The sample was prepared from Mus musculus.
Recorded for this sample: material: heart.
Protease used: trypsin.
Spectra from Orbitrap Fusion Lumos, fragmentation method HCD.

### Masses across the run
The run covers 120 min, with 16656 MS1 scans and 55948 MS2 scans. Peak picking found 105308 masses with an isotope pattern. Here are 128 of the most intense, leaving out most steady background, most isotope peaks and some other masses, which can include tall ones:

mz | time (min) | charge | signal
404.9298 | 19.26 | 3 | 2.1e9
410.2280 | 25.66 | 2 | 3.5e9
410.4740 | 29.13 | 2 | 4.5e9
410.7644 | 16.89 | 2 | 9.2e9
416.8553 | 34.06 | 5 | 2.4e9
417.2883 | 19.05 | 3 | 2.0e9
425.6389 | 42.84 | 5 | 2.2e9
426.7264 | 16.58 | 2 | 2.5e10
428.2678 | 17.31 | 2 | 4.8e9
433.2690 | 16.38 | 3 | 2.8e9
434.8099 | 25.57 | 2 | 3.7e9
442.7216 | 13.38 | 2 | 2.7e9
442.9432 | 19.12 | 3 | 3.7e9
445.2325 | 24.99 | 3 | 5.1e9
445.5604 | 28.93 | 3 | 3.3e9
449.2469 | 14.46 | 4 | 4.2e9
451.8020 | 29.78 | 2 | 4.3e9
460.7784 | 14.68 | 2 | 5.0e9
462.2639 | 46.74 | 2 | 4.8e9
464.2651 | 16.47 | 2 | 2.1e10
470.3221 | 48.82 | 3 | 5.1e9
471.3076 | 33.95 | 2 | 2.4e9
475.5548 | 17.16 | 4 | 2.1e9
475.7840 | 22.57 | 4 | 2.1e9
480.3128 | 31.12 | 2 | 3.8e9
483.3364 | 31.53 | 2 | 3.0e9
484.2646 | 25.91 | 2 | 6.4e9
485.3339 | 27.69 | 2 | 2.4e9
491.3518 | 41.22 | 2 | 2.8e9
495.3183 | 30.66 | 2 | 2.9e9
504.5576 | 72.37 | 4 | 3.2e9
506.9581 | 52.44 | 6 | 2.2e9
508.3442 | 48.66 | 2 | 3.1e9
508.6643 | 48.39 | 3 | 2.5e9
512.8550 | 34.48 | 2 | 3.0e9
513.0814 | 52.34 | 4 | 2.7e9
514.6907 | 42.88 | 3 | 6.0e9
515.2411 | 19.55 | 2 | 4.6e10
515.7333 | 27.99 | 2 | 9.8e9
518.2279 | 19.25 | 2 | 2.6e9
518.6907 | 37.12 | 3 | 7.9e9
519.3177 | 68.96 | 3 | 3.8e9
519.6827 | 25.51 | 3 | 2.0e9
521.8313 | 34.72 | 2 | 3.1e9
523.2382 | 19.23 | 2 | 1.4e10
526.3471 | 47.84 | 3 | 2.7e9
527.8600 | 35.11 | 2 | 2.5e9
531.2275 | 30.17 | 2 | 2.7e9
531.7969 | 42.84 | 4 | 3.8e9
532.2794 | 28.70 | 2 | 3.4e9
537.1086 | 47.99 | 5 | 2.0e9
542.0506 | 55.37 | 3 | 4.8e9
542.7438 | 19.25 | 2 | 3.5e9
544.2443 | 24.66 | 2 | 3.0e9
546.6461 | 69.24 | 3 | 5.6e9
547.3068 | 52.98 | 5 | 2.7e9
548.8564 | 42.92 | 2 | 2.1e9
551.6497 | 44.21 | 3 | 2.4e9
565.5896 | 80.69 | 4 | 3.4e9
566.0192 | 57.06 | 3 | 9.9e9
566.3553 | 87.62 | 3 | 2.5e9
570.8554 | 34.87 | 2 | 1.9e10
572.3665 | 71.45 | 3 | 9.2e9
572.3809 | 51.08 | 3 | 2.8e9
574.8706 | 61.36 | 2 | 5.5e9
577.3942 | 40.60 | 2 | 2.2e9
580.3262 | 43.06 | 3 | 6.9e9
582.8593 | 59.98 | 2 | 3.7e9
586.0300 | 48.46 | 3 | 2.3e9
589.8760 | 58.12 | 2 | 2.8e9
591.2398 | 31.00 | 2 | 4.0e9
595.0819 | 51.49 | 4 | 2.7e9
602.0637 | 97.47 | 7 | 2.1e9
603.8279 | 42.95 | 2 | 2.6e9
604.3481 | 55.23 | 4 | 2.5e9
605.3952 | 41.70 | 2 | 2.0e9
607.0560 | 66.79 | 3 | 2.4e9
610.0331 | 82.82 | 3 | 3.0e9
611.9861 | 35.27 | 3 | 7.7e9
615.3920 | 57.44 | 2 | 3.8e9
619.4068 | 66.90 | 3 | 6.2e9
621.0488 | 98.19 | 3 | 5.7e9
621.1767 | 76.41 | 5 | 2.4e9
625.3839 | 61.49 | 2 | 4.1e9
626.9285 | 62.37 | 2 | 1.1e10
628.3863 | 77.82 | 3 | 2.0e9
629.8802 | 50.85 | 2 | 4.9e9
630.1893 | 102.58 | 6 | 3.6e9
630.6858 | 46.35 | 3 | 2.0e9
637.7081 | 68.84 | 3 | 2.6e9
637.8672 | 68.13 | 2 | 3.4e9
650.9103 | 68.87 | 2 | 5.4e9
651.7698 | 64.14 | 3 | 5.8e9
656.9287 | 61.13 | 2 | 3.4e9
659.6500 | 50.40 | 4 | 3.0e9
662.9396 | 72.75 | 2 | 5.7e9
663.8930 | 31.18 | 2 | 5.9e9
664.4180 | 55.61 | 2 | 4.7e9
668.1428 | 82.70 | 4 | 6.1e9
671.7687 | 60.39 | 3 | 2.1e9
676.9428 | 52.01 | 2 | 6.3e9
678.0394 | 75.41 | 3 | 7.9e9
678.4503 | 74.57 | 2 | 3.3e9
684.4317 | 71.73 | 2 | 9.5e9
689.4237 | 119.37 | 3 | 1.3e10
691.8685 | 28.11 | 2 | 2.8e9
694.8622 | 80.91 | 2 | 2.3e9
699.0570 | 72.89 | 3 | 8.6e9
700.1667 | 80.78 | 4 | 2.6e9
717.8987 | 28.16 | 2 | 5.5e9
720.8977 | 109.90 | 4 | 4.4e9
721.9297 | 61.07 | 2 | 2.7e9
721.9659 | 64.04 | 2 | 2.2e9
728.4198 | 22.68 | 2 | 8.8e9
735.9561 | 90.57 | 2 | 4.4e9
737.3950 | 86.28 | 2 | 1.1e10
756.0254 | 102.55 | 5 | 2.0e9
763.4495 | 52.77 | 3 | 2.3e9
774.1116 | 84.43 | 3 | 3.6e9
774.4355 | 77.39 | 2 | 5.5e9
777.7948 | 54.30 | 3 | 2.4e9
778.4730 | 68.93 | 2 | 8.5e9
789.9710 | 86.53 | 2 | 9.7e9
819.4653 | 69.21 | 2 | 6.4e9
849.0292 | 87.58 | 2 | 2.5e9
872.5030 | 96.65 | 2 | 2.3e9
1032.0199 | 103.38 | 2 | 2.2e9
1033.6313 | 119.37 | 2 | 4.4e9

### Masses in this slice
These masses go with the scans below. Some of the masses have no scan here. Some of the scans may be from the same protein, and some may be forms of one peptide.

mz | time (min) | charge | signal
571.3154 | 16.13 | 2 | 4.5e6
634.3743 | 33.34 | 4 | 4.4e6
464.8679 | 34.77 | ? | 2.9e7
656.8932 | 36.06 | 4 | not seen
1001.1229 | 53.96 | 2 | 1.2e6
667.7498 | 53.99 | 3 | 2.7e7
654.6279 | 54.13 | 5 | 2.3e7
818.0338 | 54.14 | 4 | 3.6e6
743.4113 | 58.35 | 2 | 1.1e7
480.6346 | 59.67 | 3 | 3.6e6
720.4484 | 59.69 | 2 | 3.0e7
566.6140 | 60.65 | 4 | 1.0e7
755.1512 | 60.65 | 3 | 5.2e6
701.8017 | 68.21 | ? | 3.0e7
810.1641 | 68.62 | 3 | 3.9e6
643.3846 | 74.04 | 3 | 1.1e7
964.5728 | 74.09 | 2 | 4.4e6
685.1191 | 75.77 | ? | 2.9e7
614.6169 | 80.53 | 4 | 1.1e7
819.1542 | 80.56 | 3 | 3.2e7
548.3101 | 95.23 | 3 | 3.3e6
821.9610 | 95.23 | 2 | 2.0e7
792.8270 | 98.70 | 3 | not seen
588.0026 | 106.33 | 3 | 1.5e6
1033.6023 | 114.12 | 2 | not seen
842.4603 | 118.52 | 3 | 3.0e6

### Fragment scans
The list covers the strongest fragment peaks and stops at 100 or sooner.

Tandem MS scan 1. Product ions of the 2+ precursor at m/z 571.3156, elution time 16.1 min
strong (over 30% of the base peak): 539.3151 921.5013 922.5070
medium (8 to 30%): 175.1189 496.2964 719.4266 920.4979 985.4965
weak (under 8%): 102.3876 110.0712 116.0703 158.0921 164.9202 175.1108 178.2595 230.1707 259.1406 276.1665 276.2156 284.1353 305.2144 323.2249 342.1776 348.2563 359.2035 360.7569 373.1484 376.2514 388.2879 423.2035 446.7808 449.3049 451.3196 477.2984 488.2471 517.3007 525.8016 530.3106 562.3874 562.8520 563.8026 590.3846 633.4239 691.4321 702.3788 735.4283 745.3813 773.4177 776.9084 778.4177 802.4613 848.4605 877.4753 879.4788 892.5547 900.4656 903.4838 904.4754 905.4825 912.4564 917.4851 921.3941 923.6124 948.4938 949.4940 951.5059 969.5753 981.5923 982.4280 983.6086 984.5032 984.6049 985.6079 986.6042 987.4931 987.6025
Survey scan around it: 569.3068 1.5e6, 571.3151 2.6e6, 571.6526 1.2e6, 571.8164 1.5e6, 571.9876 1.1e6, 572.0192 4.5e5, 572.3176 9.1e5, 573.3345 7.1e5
Candidate: [+304.2071]-ATIEM[+15.9949]TR
Conf.: 99%
Source protein: Mitochondrial inner membrane protein OXA1L (Oxa1l, Q8BGA9)
Peak annotations: y1-NH3 at 158.0921; y1 at 175.1189; y2-NH3 at 259.1406; y2 at 276.1665; whole tag at 305.2144; a1 at 348.2563; y3-CH4SO at 359.2035; b1 at 376.2514; y3 at 423.2035; a2 at 449.3049; b2 at 477.2984; y4-CH4SO at 488.2471; precursor-CH4SO(2+) at 539.3151; a3 at 562.3874; b3 at 590.3846; a4 at 691.4321; y6-CH4SO at 702.3788; b4 at 719.4266; b5-CH4SO at 802.4613; b6-H2O at 949.4940

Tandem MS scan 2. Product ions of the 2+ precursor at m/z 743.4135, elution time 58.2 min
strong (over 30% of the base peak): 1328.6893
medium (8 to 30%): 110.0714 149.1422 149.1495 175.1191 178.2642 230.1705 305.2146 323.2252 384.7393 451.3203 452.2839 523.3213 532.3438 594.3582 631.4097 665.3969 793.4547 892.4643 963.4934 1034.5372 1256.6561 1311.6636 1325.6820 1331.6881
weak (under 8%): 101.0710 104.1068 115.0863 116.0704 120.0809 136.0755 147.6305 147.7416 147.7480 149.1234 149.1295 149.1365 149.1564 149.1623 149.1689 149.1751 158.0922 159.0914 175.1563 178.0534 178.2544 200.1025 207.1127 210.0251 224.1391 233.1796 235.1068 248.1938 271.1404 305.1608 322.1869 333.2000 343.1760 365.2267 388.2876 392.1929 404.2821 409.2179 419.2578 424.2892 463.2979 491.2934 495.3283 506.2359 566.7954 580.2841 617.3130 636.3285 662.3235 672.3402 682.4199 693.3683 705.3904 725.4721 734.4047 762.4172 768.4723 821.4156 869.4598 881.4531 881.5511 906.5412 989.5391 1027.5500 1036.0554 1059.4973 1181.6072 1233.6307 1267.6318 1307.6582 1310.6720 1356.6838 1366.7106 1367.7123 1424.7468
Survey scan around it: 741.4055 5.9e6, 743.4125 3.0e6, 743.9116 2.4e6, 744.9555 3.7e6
Candidate: [+304.2071]-FAAAQIGNSFR
Conf.: 99%
Source protein: Glycine--tRNA ligase (Gars1, Q9CZD3)
Peak annotations: imm Q at 101.0710; imm F at 120.0809; y1-NH3 at 158.0922; y1 at 175.1191; internal AAQ at 271.1404; y2-NH3 at 305.1608; whole tag at 305.2146; y2 at 322.1869; y3-NH3 at 392.1929; y3 at 409.2179; a1 at 424.2892; b1 at 452.2839; a2 at 495.3283; y4-NH3 at 506.2359; b2 at 523.3213; y5 at 580.2841; b3 at 594.3582; b4 at 665.3969; y6 at 693.3683; precursor-H2O(2+) at 734.4047; b5 at 793.4547; y8 at 892.4643; b6 at 906.5412; y9 at 963.4934; y10 at 1034.5372

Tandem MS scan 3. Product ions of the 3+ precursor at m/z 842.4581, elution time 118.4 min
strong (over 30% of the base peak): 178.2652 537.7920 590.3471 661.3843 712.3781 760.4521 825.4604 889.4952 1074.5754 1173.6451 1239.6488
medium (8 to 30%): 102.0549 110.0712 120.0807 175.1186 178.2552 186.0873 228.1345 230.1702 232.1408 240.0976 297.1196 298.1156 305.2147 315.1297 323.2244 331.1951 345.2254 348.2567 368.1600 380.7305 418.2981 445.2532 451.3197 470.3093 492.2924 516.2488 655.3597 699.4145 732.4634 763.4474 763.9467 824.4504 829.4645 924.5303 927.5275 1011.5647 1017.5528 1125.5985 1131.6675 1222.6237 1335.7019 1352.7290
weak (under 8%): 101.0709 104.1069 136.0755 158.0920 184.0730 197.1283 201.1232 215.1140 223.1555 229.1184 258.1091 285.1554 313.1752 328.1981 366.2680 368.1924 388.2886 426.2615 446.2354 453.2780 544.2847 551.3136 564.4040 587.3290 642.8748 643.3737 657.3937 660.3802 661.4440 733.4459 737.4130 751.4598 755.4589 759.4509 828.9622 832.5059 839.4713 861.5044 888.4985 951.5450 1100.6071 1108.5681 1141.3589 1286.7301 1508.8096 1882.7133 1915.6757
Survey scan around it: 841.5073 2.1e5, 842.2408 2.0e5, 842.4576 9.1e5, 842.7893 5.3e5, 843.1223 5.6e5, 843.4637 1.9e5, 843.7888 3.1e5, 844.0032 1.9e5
Candidate: [+304.2071]-LGDAVEQGVINNSVLGYFIGR
Conf.: 90%
Source protein: Glycine--tRNA ligase (Gars1, Q9CZD3)
Peak annotations: imm Q at 101.0709; imm E at 102.0549; imm F at 120.0807; imm Y at 136.0755; y1-NH3 at 158.0920; y1 at 175.1186; internal QG at 186.0873; internal VE-CO at 201.1232; y2-NH3 at 215.1140; internal IN at 228.1345; internal VE at 229.1184; y2 at 232.1408; internal EQ-H2O at 240.0976; internal EQ at 258.1091; internal QGV at 285.1554; internal EQG-H2O at 297.1196; whole tag at 305.2147; internal EQG at 315.1297; y3-NH3 at 328.1981; y3 at 345.2254; internal GYF at 368.1600; b1 at 418.2981; y4 at 492.2924; b3 at 590.3471; b4-H2O at 643.3737; y5 at 655.3597; b4 at 661.3843; y6 at 712.3781; b5 at 760.4521; y7 at 825.4604; a6 at 861.5044; b6 at 889.4952; y8 at 924.5303; y9 at 1011.5647; b7 at 1017.5528; b8 at 1074.5754; y10 at 1125.5985; b9 at 1173.6451; y11-NH3 at 1222.6237; y11 at 1239.6488; b10 at 1286.7301; y12-NH3 at 1335.7019; y12 at 1352.7290; y14 at 1508.8096

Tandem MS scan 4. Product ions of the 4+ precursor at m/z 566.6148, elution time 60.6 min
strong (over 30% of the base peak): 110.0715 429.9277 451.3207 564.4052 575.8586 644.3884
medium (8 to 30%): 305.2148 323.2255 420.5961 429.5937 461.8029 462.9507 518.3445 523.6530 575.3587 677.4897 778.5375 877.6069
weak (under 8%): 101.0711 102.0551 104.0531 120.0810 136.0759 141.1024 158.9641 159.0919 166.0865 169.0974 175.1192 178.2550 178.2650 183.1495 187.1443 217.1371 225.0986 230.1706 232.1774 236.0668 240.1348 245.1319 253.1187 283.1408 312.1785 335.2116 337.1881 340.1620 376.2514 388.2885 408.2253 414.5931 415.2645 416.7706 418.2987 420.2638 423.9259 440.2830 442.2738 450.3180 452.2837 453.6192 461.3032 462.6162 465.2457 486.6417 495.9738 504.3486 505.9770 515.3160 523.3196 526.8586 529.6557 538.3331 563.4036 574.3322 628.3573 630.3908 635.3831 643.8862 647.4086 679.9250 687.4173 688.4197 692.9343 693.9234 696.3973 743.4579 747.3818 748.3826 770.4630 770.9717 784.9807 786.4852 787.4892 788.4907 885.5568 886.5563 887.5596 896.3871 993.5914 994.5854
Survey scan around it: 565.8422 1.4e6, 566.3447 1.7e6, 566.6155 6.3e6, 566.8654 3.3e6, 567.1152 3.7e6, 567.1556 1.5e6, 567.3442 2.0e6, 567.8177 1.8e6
Candidate: [+304.2071]-ANK[+304.2071]LDHVVTIIK[+304.2071]
Conf.: 99%
Source protein: Protein arginine N-methyltransferase 1 (Prmt1, Q9JIF0)
Peak annotations: imm H at 110.0715; whole tag at 305.2148; b1 at 376.2514; b6(3+) at 429.9277; y1 at 451.3207; b3(2+) at 461.8029; b7(3+) at 462.9507; internal LDHV at 465.2457; b8(3+) at 495.9738; b4(2+) at 518.3445; b9(3+) at 529.6557; y2 at 564.4052; b5(2+) at 575.8586; b6-H2O(2+) at 635.3831; b6(2+) at 644.3884; y3 at 677.4897; b7(2+) at 693.9234; b8(2+) at 743.4579; y4 at 778.5375; b9-H2O(2+) at 784.9807; y5 at 877.6069

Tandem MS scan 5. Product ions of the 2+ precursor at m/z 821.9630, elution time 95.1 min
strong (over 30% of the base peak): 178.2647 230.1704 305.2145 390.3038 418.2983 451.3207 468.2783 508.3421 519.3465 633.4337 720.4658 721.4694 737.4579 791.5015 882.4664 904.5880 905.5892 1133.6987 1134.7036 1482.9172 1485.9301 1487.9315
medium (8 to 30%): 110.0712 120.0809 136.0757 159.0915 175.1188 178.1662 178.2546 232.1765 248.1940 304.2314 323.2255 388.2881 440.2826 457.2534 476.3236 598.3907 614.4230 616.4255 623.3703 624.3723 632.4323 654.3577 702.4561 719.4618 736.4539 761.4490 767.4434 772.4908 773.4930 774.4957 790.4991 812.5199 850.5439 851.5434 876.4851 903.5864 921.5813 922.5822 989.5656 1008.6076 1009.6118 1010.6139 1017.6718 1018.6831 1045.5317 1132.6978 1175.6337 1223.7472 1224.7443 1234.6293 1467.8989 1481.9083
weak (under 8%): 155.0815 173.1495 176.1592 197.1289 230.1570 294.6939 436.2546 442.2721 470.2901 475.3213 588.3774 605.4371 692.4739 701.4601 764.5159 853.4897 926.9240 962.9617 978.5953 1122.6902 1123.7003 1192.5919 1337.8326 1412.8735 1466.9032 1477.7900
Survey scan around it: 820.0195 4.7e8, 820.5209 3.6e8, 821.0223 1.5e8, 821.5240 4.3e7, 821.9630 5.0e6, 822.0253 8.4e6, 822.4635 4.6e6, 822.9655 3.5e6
Candidate: [+304.2071]-YWLDYFK[+304.2071]
Conf.: 99%
Source protein: Neutral cholesterol ester hydrolase 1 (Nceh1, Q8BLF1)
Peak annotations: imm F at 120.0809; imm Y at 136.0757; imm W at 159.0915; whole tag at 305.2145; a1 at 440.2826; y1 at 451.3207; b1 at 468.2783; y2 at 598.3907; b2 at 654.3577; y3 at 761.4490; b3 at 767.4434; y4 at 876.4851; b4 at 882.4664; y5 at 989.5656; b5 at 1045.5317; y6 at 1175.6337; b6 at 1192.5919

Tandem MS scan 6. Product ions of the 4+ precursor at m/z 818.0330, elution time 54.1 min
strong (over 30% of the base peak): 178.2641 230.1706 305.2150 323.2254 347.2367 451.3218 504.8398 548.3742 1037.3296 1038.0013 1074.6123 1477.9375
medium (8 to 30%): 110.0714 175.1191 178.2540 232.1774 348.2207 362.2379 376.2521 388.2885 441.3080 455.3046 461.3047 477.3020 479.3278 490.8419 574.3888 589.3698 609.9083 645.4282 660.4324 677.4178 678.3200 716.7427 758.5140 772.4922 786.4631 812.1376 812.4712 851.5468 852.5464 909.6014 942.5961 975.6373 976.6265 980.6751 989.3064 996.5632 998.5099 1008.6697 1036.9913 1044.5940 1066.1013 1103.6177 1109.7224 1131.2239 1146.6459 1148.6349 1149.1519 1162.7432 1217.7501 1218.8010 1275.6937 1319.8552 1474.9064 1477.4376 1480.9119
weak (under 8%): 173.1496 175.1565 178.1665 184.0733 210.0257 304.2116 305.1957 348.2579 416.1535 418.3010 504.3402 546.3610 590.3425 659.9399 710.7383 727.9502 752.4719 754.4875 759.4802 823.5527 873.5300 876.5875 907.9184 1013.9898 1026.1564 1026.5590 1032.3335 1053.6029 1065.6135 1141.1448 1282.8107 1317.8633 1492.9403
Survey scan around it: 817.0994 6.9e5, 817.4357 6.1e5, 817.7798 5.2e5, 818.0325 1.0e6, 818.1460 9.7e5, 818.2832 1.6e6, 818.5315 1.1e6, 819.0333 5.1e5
Candidate: [+304.2071]-ATK[+304.2071]VPLVAEK[+304.2071]PLK[+304.2071]EPK[+304.2071]
Conf.: 99%
Source protein: Glycine--tRNA ligase (Gars1, Q9CZD3)
Peak annotations: whole tag at 305.2150; a1 at 348.2579; b1 at 376.2521; y1 at 451.3218; b3(2+) at 455.3046; b2 at 477.3020; b4(2+) at 504.8398; y4-H2O(2+) at 546.3610; y2 at 548.3742; b6(2+) at 609.9083; y6(2+) at 660.4324; y3 at 677.4178; y12(3+) at 754.4875; b9(2+) at 759.4802; internal EK[+304.2071]PL at 772.4922; y7(2+) at 876.5875; b14(3+) at 907.9184; b3 at 909.6014; internal PLVAEK[+304.2071] at 942.5961; b10(2+) at 975.6373; y9(2+) at 976.6265; a4 at 980.6751; b4 at 1008.6697; y10(2+) at 1026.1564; y4 at 1109.7224; y12(2+) at 1131.2239; b6 at 1218.8010; b7 at 1317.8633; y6 at 1319.8552

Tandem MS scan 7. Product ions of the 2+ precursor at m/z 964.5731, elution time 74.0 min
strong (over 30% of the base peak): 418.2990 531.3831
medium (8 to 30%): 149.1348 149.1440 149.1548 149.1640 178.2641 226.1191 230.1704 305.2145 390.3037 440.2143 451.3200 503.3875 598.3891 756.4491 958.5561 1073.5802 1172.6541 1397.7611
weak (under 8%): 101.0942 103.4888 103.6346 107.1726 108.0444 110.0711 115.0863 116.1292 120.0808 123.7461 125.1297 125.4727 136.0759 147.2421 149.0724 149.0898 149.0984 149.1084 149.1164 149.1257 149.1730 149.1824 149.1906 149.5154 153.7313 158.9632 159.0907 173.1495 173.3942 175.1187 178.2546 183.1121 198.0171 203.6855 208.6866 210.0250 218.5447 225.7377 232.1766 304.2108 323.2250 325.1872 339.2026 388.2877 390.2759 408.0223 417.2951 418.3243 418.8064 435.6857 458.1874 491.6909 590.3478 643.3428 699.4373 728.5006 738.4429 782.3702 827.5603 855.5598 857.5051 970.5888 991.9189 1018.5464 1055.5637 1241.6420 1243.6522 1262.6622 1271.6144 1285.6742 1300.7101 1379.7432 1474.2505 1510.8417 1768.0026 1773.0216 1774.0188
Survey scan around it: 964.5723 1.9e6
Candidate: [+304.2071]-LLPQVDTTGTFK[+304.2071]
Conf.: 99%
Source protein: Long-chain fatty acid transport protein 1 (Slc27a1, Q60714)
Peak annotations: imm F at 120.0808; internal PQ at 226.1191; whole tag at 305.2145; internal PQV at 325.1872; internal LPQ at 339.2026; a1 at 390.3037; b1 at 418.2990; internal PQVD at 440.2143; y1 at 451.3200; a2 at 503.3875; b2 at 531.3831; y2 at 598.3891; y3 at 699.4373; y4-H2O at 738.4429; b5 at 855.5598; y5 at 857.5051; y6 at 958.5561; b6 at 970.5888; y7-H2O at 1055.5637; y7 at 1073.5802; y8 at 1172.6541; y9 at 1300.7101; y10-H2O at 1379.7432; y10 at 1397.7611; y11 at 1510.8417

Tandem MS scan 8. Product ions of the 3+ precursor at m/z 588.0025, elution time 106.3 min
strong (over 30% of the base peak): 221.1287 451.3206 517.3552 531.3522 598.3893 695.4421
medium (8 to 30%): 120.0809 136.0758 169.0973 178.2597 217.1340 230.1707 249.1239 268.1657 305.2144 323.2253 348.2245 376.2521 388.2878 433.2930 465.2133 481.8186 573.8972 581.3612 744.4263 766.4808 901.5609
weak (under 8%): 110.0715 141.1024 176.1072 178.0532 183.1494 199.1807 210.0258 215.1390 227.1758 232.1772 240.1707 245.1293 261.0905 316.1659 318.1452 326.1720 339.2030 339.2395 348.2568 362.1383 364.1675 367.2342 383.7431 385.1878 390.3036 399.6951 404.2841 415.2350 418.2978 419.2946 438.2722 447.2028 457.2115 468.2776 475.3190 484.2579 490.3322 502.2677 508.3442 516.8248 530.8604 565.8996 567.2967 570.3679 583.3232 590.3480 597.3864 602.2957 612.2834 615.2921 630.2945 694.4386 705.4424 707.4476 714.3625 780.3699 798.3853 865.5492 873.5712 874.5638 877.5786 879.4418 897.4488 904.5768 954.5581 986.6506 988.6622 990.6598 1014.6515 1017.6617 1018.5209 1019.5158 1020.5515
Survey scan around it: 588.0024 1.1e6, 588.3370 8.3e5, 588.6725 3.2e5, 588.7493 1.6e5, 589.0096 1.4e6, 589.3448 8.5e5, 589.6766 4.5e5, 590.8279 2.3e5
Candidate: TFFSFPAVVAPFK[+304.2071]
Conf.: 99%
Source protein: Glycine--tRNA ligase (Gars1, Q9CZD3)
Peak annotations: imm F at 120.0809; a2 at 221.1287; b2 at 249.1239; internal PAV at 268.1657; whole tag at 305.2144; internal FPA at 316.1659; y3(2+) at 348.2245; internal PAVV at 367.2342; y4(2+) at 383.7431; internal FPAV at 415.2350; internal PAVVA at 438.2722; y1 at 451.3206; b4-H2O at 465.2133; y2-NH3 at 581.3612; y2 at 598.3893; a5 at 602.2957; b5-H2O at 612.2834; b5 at 630.2945; y3 at 695.4421; y4 at 766.4808; b7-H2O at 780.3699; b7 at 798.3853; y5 at 865.5492; b8-H2O at 879.4418; b8 at 897.4488

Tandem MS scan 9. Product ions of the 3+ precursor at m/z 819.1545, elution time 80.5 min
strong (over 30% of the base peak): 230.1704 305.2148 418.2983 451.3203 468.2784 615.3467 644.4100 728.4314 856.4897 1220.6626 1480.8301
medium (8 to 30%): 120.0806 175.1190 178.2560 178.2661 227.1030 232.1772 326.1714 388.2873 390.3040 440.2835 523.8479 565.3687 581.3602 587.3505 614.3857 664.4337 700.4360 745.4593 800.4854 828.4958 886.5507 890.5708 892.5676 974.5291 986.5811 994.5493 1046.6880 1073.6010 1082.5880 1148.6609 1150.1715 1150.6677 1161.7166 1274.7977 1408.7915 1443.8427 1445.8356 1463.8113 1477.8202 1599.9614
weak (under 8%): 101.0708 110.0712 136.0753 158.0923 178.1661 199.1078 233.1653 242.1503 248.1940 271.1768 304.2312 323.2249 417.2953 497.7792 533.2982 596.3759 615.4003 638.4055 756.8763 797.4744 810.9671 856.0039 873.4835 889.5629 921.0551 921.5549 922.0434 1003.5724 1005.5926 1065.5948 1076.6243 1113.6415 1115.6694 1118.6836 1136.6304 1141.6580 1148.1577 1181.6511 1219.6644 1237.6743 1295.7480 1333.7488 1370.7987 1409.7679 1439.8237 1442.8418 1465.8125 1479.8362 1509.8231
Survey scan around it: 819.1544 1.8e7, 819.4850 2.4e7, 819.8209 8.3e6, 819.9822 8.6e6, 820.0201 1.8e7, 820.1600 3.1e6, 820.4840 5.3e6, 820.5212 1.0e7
Candidate: [+304.2071]-YFLQPEVLDK[+304.2071]YK[+304.2071]
Conf.: 99%
Source protein: Neutral cholesterol ester hydrolase 1 (Nceh1, Q8BLF1)
Peak annotations: imm Q at 101.0708; imm F at 120.0806; imm Y at 136.0753; internal PE-CO at 199.1078; internal PE at 227.1030; internal LQ at 242.1503; whole tag at 305.2148; internal PEV at 326.1714; a1 at 440.2835; y1 at 451.3203; b1 at 468.2784; y3(2+) at 523.8479; y4(2+) at 581.3602; a2 at 587.3505; y2-H2O at 596.3759; y2 at 614.3857; b2 at 615.3467; a3 at 700.4360; b3 at 728.4314; y8(2+) at 800.4854; a4 at 828.4958; y9-NH3(2+) at 856.0039; b4 at 856.4897; y10(2+) at 921.0551; y10(2+) 13C at 921.5549; internal PEVLDK[+304.2071] at 986.5811; b11-NH3(2+) at 994.5493; y3 at 1046.6880; b6 at 1082.5880; y4 at 1161.7166; b7 at 1181.6511; y5 at 1274.7977; b9 at 1409.7679; y8 at 1599.9614

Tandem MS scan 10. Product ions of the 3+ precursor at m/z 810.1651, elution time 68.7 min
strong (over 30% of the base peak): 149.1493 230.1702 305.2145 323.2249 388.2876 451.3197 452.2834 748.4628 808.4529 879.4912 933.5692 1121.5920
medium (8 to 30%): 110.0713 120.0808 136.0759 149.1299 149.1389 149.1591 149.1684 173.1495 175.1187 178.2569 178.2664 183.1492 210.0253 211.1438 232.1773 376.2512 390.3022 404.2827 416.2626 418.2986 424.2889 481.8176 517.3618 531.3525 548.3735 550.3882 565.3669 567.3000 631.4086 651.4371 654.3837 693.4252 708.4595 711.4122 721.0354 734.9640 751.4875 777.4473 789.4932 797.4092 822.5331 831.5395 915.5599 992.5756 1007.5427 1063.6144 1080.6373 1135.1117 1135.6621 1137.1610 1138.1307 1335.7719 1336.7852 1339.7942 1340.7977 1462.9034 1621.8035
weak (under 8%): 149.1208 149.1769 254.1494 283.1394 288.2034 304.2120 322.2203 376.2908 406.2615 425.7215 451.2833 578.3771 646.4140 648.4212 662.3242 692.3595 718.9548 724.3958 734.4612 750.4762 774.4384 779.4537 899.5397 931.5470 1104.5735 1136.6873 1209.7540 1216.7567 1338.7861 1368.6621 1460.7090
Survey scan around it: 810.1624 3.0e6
Candidate: [+304.2071]-FLQDALAK[+304.2071]PQGTVK[+304.2071]
Conf.: 99%
Source protein: Aspartate--tRNA ligase, mitochondrial (Dars2, Q8BIP0)
Peak annotations: imm F at 120.0808; internal PQG at 283.1394; whole tag at 305.2145; a1 at 424.2889; y1 at 451.3197; b1 at 452.2834; y2 at 550.3882; b2 at 565.3669; y3 at 651.4371; b3 at 693.4252; y4 at 708.4595; y8(2+) at 718.9548; b8(2+) at 748.4628; b4 at 808.4529; b5 at 879.4912; y6-H2O at 915.5599; y6 at 933.5692; b6 at 992.5756; b7 at 1063.6144

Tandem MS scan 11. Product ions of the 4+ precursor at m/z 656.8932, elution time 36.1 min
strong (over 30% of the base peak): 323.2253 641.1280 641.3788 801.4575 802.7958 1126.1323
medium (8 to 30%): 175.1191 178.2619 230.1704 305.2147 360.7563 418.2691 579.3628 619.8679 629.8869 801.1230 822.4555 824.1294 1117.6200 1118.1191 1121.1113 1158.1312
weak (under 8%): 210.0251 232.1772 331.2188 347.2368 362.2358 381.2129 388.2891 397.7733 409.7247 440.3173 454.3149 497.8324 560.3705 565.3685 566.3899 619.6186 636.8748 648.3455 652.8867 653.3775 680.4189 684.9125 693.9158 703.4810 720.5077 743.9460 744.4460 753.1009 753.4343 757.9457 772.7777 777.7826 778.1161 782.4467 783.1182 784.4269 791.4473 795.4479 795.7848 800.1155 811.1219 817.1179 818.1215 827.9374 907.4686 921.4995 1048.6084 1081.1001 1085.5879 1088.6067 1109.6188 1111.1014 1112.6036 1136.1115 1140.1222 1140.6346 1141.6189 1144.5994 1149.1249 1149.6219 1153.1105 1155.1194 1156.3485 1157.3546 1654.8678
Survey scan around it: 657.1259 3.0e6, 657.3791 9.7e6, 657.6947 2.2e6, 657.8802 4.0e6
Candidate: unidentified

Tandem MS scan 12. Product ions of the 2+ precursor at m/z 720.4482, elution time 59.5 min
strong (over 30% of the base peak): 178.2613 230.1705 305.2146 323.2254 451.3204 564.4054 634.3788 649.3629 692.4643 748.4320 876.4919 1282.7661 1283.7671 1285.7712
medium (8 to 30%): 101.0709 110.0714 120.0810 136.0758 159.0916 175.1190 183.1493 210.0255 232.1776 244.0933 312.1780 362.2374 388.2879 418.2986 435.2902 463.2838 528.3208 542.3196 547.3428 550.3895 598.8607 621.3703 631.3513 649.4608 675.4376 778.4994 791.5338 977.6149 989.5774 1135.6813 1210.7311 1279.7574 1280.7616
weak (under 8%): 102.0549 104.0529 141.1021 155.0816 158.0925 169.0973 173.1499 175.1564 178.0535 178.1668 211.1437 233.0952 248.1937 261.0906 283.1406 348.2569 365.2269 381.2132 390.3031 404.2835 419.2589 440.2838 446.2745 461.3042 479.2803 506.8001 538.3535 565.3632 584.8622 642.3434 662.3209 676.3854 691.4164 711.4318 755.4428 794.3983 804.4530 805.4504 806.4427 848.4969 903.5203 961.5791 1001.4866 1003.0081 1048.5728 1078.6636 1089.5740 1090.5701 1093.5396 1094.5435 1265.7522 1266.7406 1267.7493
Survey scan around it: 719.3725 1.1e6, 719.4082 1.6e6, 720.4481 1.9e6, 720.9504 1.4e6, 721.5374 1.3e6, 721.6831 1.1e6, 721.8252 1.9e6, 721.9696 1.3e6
Candidate: [+304.2071]-GTWVQLK[+304.2071]
Conf.: 99%
Source protein: Large ribosomal subunit protein eL21 (Rpl21, O09167)
Peak annotations: imm Q at 101.0709; imm W at 159.0916; whole tag at 305.2146; b1 at 362.2374; a2 at 435.2902; y1 at 451.3204; b2 at 463.2838; y2 at 564.4054; a3 at 621.3703; b3-H2O at 631.3513; b3 at 649.3629; y3-NH3 at 675.4376; y3 at 692.4643; b4 at 748.4320; y4 at 791.5338; a5 at 848.4969; b5 at 876.4919; a6 at 961.5791; y5 at 977.6149; b6 at 989.5774; y6 at 1078.6636

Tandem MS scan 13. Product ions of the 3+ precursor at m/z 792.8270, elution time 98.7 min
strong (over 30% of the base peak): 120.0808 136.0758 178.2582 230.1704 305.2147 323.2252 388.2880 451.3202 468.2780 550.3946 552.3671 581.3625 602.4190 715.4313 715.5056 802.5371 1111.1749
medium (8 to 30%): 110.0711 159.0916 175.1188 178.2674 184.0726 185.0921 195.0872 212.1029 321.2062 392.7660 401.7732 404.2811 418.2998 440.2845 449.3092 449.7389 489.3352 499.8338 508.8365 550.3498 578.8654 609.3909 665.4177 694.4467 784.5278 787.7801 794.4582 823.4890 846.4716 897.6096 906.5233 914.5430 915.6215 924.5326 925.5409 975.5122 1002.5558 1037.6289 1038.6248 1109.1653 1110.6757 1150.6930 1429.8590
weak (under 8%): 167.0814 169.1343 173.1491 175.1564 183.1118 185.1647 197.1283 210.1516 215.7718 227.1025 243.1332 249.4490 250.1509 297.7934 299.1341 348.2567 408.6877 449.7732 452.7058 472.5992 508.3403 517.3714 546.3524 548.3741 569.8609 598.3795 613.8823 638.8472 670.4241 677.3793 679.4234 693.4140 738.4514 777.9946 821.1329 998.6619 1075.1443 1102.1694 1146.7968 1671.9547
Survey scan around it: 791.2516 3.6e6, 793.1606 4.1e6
Candidate: [+304.2071]-YILETLLK[+304.2071]EDVK[+304.2071]
Conf.: 99%
Source protein: Aspartate--tRNA ligase, mitochondrial (Dars2, Q8BIP0)
Peak annotations: imm Y at 136.0758; whole tag at 305.2147; a1 at 440.2845; y1 at 451.3202; b1 at 468.2780; y2 at 550.3946; b2 at 581.3625; y5(2+) at 613.8823; y3 at 665.4177; y6(2+) at 670.4241; internal K[+304.2071]ED at 677.3793; b3 at 694.4467; y4 at 794.4582; b4 at 823.4890; b5-H2O at 906.5233; b5 at 924.5326; b5 13C at 925.5409; b6 at 1037.6289; b7 at 1150.6930
Probable co-eluting peptide: [+304.2071]-LALLSLTTGGTAEMYTK[+304.2071] (3+, m/z 793.46): b2 at 489.3352; y2 at 552.3671; b3 at 602.4190; y3 at 715.4313; b4 at 715.5056; b5 at 802.5371; y4 at 846.4716; b6 at 915.6215; y5 at 975.5122

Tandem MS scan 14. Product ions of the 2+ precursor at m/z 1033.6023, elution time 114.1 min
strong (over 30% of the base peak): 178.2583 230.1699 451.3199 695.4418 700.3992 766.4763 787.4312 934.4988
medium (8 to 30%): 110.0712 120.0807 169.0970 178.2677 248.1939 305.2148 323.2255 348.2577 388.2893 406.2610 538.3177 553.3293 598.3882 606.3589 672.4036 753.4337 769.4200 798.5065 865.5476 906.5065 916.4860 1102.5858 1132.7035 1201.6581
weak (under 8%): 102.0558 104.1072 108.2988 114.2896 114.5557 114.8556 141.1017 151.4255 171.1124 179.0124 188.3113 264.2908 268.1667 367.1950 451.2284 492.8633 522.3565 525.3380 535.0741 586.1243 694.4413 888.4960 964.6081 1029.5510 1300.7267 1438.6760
Relative to scan 8, this peptide measures about 304.20 Da heavier. The peaks in common include that scan's y1, y2, y3, y4 and y5. Shifted by that mass: that scan's b2 to 553.3293, b5 to 934.4988, b7 to 1102.5858, b8 to 1201.6581.
Candidate: [+304.2071]-TFFSFPAVVAPFK[+304.2071]
Conf.: 99%
Source protein: Glycine--tRNA ligase (Gars1, Q9CZD3)
Peak annotations: imm F at 120.0807; internal PA-CO at 141.1017; internal PA at 169.0970; internal AV at 171.1124; internal PAV at 268.1667; whole tag at 305.2148; b1 at 406.2610; y1 at 451.3199; a2 at 525.3380; b2 at 553.3293; y2 at 598.3882; a3 at 672.4036; y3 at 695.4418; b3 at 700.3992; y4 at 766.4763; b4-H2O at 769.4200; b4 at 787.4312; y5 at 865.5476; a5 at 906.5065; b5-H2O at 916.4860; b5 at 934.4988; y6 at 964.6081; b7 at 1102.5858; y8 at 1132.7035; b8 at 1201.6581; b9 at 1300.7267

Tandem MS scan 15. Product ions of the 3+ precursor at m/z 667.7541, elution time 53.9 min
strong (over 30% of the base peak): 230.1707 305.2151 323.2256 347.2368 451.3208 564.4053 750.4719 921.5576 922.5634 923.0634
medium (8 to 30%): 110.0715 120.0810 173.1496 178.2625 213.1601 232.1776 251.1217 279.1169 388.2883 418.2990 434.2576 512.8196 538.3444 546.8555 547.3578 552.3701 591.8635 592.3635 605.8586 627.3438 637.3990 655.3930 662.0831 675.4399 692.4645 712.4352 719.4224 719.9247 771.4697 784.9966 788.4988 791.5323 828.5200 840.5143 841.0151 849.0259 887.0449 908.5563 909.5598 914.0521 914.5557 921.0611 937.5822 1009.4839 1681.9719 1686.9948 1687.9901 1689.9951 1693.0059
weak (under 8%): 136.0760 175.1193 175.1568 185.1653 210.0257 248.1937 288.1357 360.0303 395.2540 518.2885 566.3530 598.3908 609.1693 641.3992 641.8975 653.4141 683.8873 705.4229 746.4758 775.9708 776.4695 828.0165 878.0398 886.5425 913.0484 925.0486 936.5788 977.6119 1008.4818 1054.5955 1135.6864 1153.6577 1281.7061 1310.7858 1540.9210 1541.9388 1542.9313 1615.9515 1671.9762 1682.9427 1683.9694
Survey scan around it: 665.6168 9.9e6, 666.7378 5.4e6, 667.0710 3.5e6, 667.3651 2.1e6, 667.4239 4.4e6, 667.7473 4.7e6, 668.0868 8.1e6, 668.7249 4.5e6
Against scan 12, the neutral mass is about 561.36 Da heavier. Shared peaks include that scan's y1, y2, y3, y4 and y5.
Candidate: [+304.2071]-EK[+304.2071]GTWVQLK[+304.2071]
Conf.: 90%
Source protein: Large ribosomal subunit protein eL21 (Rpl21, O09167)
Peak annotations: whole tag at 305.2151; b1 at 434.2576; y1 at 451.3208; b4(2+) at 512.8196; y2 at 564.4053; b5(2+) at 605.8586; b6(2+) at 655.3930; y3-NH3 at 675.4399; y3 at 692.4645; b7(2+) at 719.4224; b7(2+) 13C at 719.9247; b8(2+) at 775.9708; b8(2+) 13C at 776.4695; y4 at 791.5323; y5 at 977.6119; y7 at 1135.6864

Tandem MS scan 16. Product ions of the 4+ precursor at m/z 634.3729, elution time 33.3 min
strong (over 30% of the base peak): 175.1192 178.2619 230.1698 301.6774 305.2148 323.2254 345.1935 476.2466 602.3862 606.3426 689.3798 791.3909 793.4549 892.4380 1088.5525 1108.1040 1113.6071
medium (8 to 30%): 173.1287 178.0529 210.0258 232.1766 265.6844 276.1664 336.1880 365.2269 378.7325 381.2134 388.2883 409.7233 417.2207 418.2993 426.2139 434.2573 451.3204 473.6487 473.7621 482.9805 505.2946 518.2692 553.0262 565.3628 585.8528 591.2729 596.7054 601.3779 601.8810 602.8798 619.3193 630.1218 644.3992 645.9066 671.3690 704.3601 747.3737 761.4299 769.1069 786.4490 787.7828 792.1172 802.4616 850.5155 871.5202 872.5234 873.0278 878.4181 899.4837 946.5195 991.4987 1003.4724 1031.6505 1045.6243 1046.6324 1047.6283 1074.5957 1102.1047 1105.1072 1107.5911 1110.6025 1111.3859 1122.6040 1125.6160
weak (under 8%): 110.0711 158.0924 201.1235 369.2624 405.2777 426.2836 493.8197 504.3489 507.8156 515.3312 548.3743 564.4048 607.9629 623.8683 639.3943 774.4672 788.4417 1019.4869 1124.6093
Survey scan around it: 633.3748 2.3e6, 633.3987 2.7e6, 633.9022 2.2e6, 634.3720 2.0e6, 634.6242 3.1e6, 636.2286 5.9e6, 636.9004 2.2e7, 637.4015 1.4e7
Candidate: [+304.2071]-K[+304.2071]NYK[+304.2071]PIMQTTGNAR
Conf.: 99%
Source protein: Neutral cholesterol ester hydrolase 1 (Nceh1, Q8BLF1)
Peak annotations: y1-NH3 at 158.0924; y1 at 175.1192; whole tag at 305.2148; b1(2+) at 369.2624; y4 at 417.2207; b2(2+) at 426.2836; b4(3+) at 482.9805; b3(2+) at 507.8156; b5(3+) at 515.3312; y5 at 518.2692; b6(3+) at 553.0262; b7(3+) at 596.7054; y6 at 619.3193; precursor-NH3(4+) at 630.1218; b8(3+) at 639.3943; y7 at 747.3737; y8 at 878.4181; y13(2+) at 899.4837; y9 at 991.4987; y10 at 1088.5525

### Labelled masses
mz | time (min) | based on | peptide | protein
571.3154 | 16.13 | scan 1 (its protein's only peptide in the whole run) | [+304.2071]-ATIEM[+15.9949]TR | Oxa1l (rests on one peptide)
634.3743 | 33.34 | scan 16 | [+304.2071]-K[+304.2071]NYK[+304.2071]PIMQTTGNAR | Nceh1
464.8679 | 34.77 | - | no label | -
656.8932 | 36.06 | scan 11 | no label | -
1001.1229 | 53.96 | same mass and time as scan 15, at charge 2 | [+304.2071]-EK[+304.2071]GTWVQLK[+304.2071] | Rpl21
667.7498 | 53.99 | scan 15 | [+304.2071]-EK[+304.2071]GTWVQLK[+304.2071] | Rpl21
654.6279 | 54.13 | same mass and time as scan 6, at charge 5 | [+304.2071]-ATK[+304.2071]VPLVAEK[+304.2071]PLK[+304.2071]EPK[+304.2071] | Gars1
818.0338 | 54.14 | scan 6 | [+304.2071]-ATK[+304.2071]VPLVAEK[+304.2071]PLK[+304.2071]EPK[+304.2071] | Gars1
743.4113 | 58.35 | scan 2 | [+304.2071]-FAAAQIGNSFR | Gars1
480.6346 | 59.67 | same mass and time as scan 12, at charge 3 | [+304.2071]-GTWVQLK[+304.2071] | Rpl21
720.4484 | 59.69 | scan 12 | [+304.2071]-GTWVQLK[+304.2071] | Rpl21
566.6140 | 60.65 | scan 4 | [+304.2071]-ANK[+304.2071]LDHVVTIIK[+304.2071] | Prmt1
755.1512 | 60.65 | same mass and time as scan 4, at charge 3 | [+304.2071]-ANK[+304.2071]LDHVVTIIK[+304.2071] | Prmt1
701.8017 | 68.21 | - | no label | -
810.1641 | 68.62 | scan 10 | [+304.2071]-FLQDALAK[+304.2071]PQGTVK[+304.2071] | Dars2
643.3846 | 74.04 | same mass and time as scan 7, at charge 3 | [+304.2071]-LLPQVDTTGTFK[+304.2071] | Slc27a1
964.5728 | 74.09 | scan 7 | [+304.2071]-LLPQVDTTGTFK[+304.2071] | Slc27a1
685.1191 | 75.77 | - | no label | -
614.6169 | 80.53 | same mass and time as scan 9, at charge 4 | [+304.2071]-YFLQPEVLDK[+304.2071]YK[+304.2071] | Nceh1
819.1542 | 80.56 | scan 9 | [+304.2071]-YFLQPEVLDK[+304.2071]YK[+304.2071] | Nceh1
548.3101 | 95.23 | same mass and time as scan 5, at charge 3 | [+304.2071]-YWLDYFK[+304.2071] | Nceh1
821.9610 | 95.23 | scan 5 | [+304.2071]-YWLDYFK[+304.2071] | Nceh1
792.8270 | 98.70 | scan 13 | [+304.2071]-YILETLLK[+304.2071]EDVK[+304.2071] | Dars2
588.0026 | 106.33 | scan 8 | TFFSFPAVVAPFK[+304.2071] | Gars1
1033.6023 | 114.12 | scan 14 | [+304.2071]-TFFSFPAVVAPFK[+304.2071] | Gars1
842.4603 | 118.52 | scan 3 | [+304.2071]-LGDAVEQGVINNSVLGYFIGR | Gars1

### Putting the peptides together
- Scans 2, 3, 6, 8 and 14: 4 peptides of Glycine--tRNA ligase (Gars1, Q9CZD3). These scans cover residues 311-321, 382-402, 465-480 and 593-605 of its 729 residues.
- Scans 5, 9 and 16: 3 peptides of Neutral cholesterol ester hydrolase 1 (Nceh1, Q8BLF1). These scans cover residues 168-179, 251-257 and 298-311 of its 408 residues.
- Scans 10 and 13: 2 peptides of Aspartate--tRNA ligase, mitochondrial (Dars2, Q8BIP0). These scans cover residues 354-367 and 550-561 of its 653 residues.
- Scans 12 and 15: 2 peptides of Large ribosomal subunit protein eL21 (Rpl21, O09167). These scans cover residues 121-129 of its 160 residues.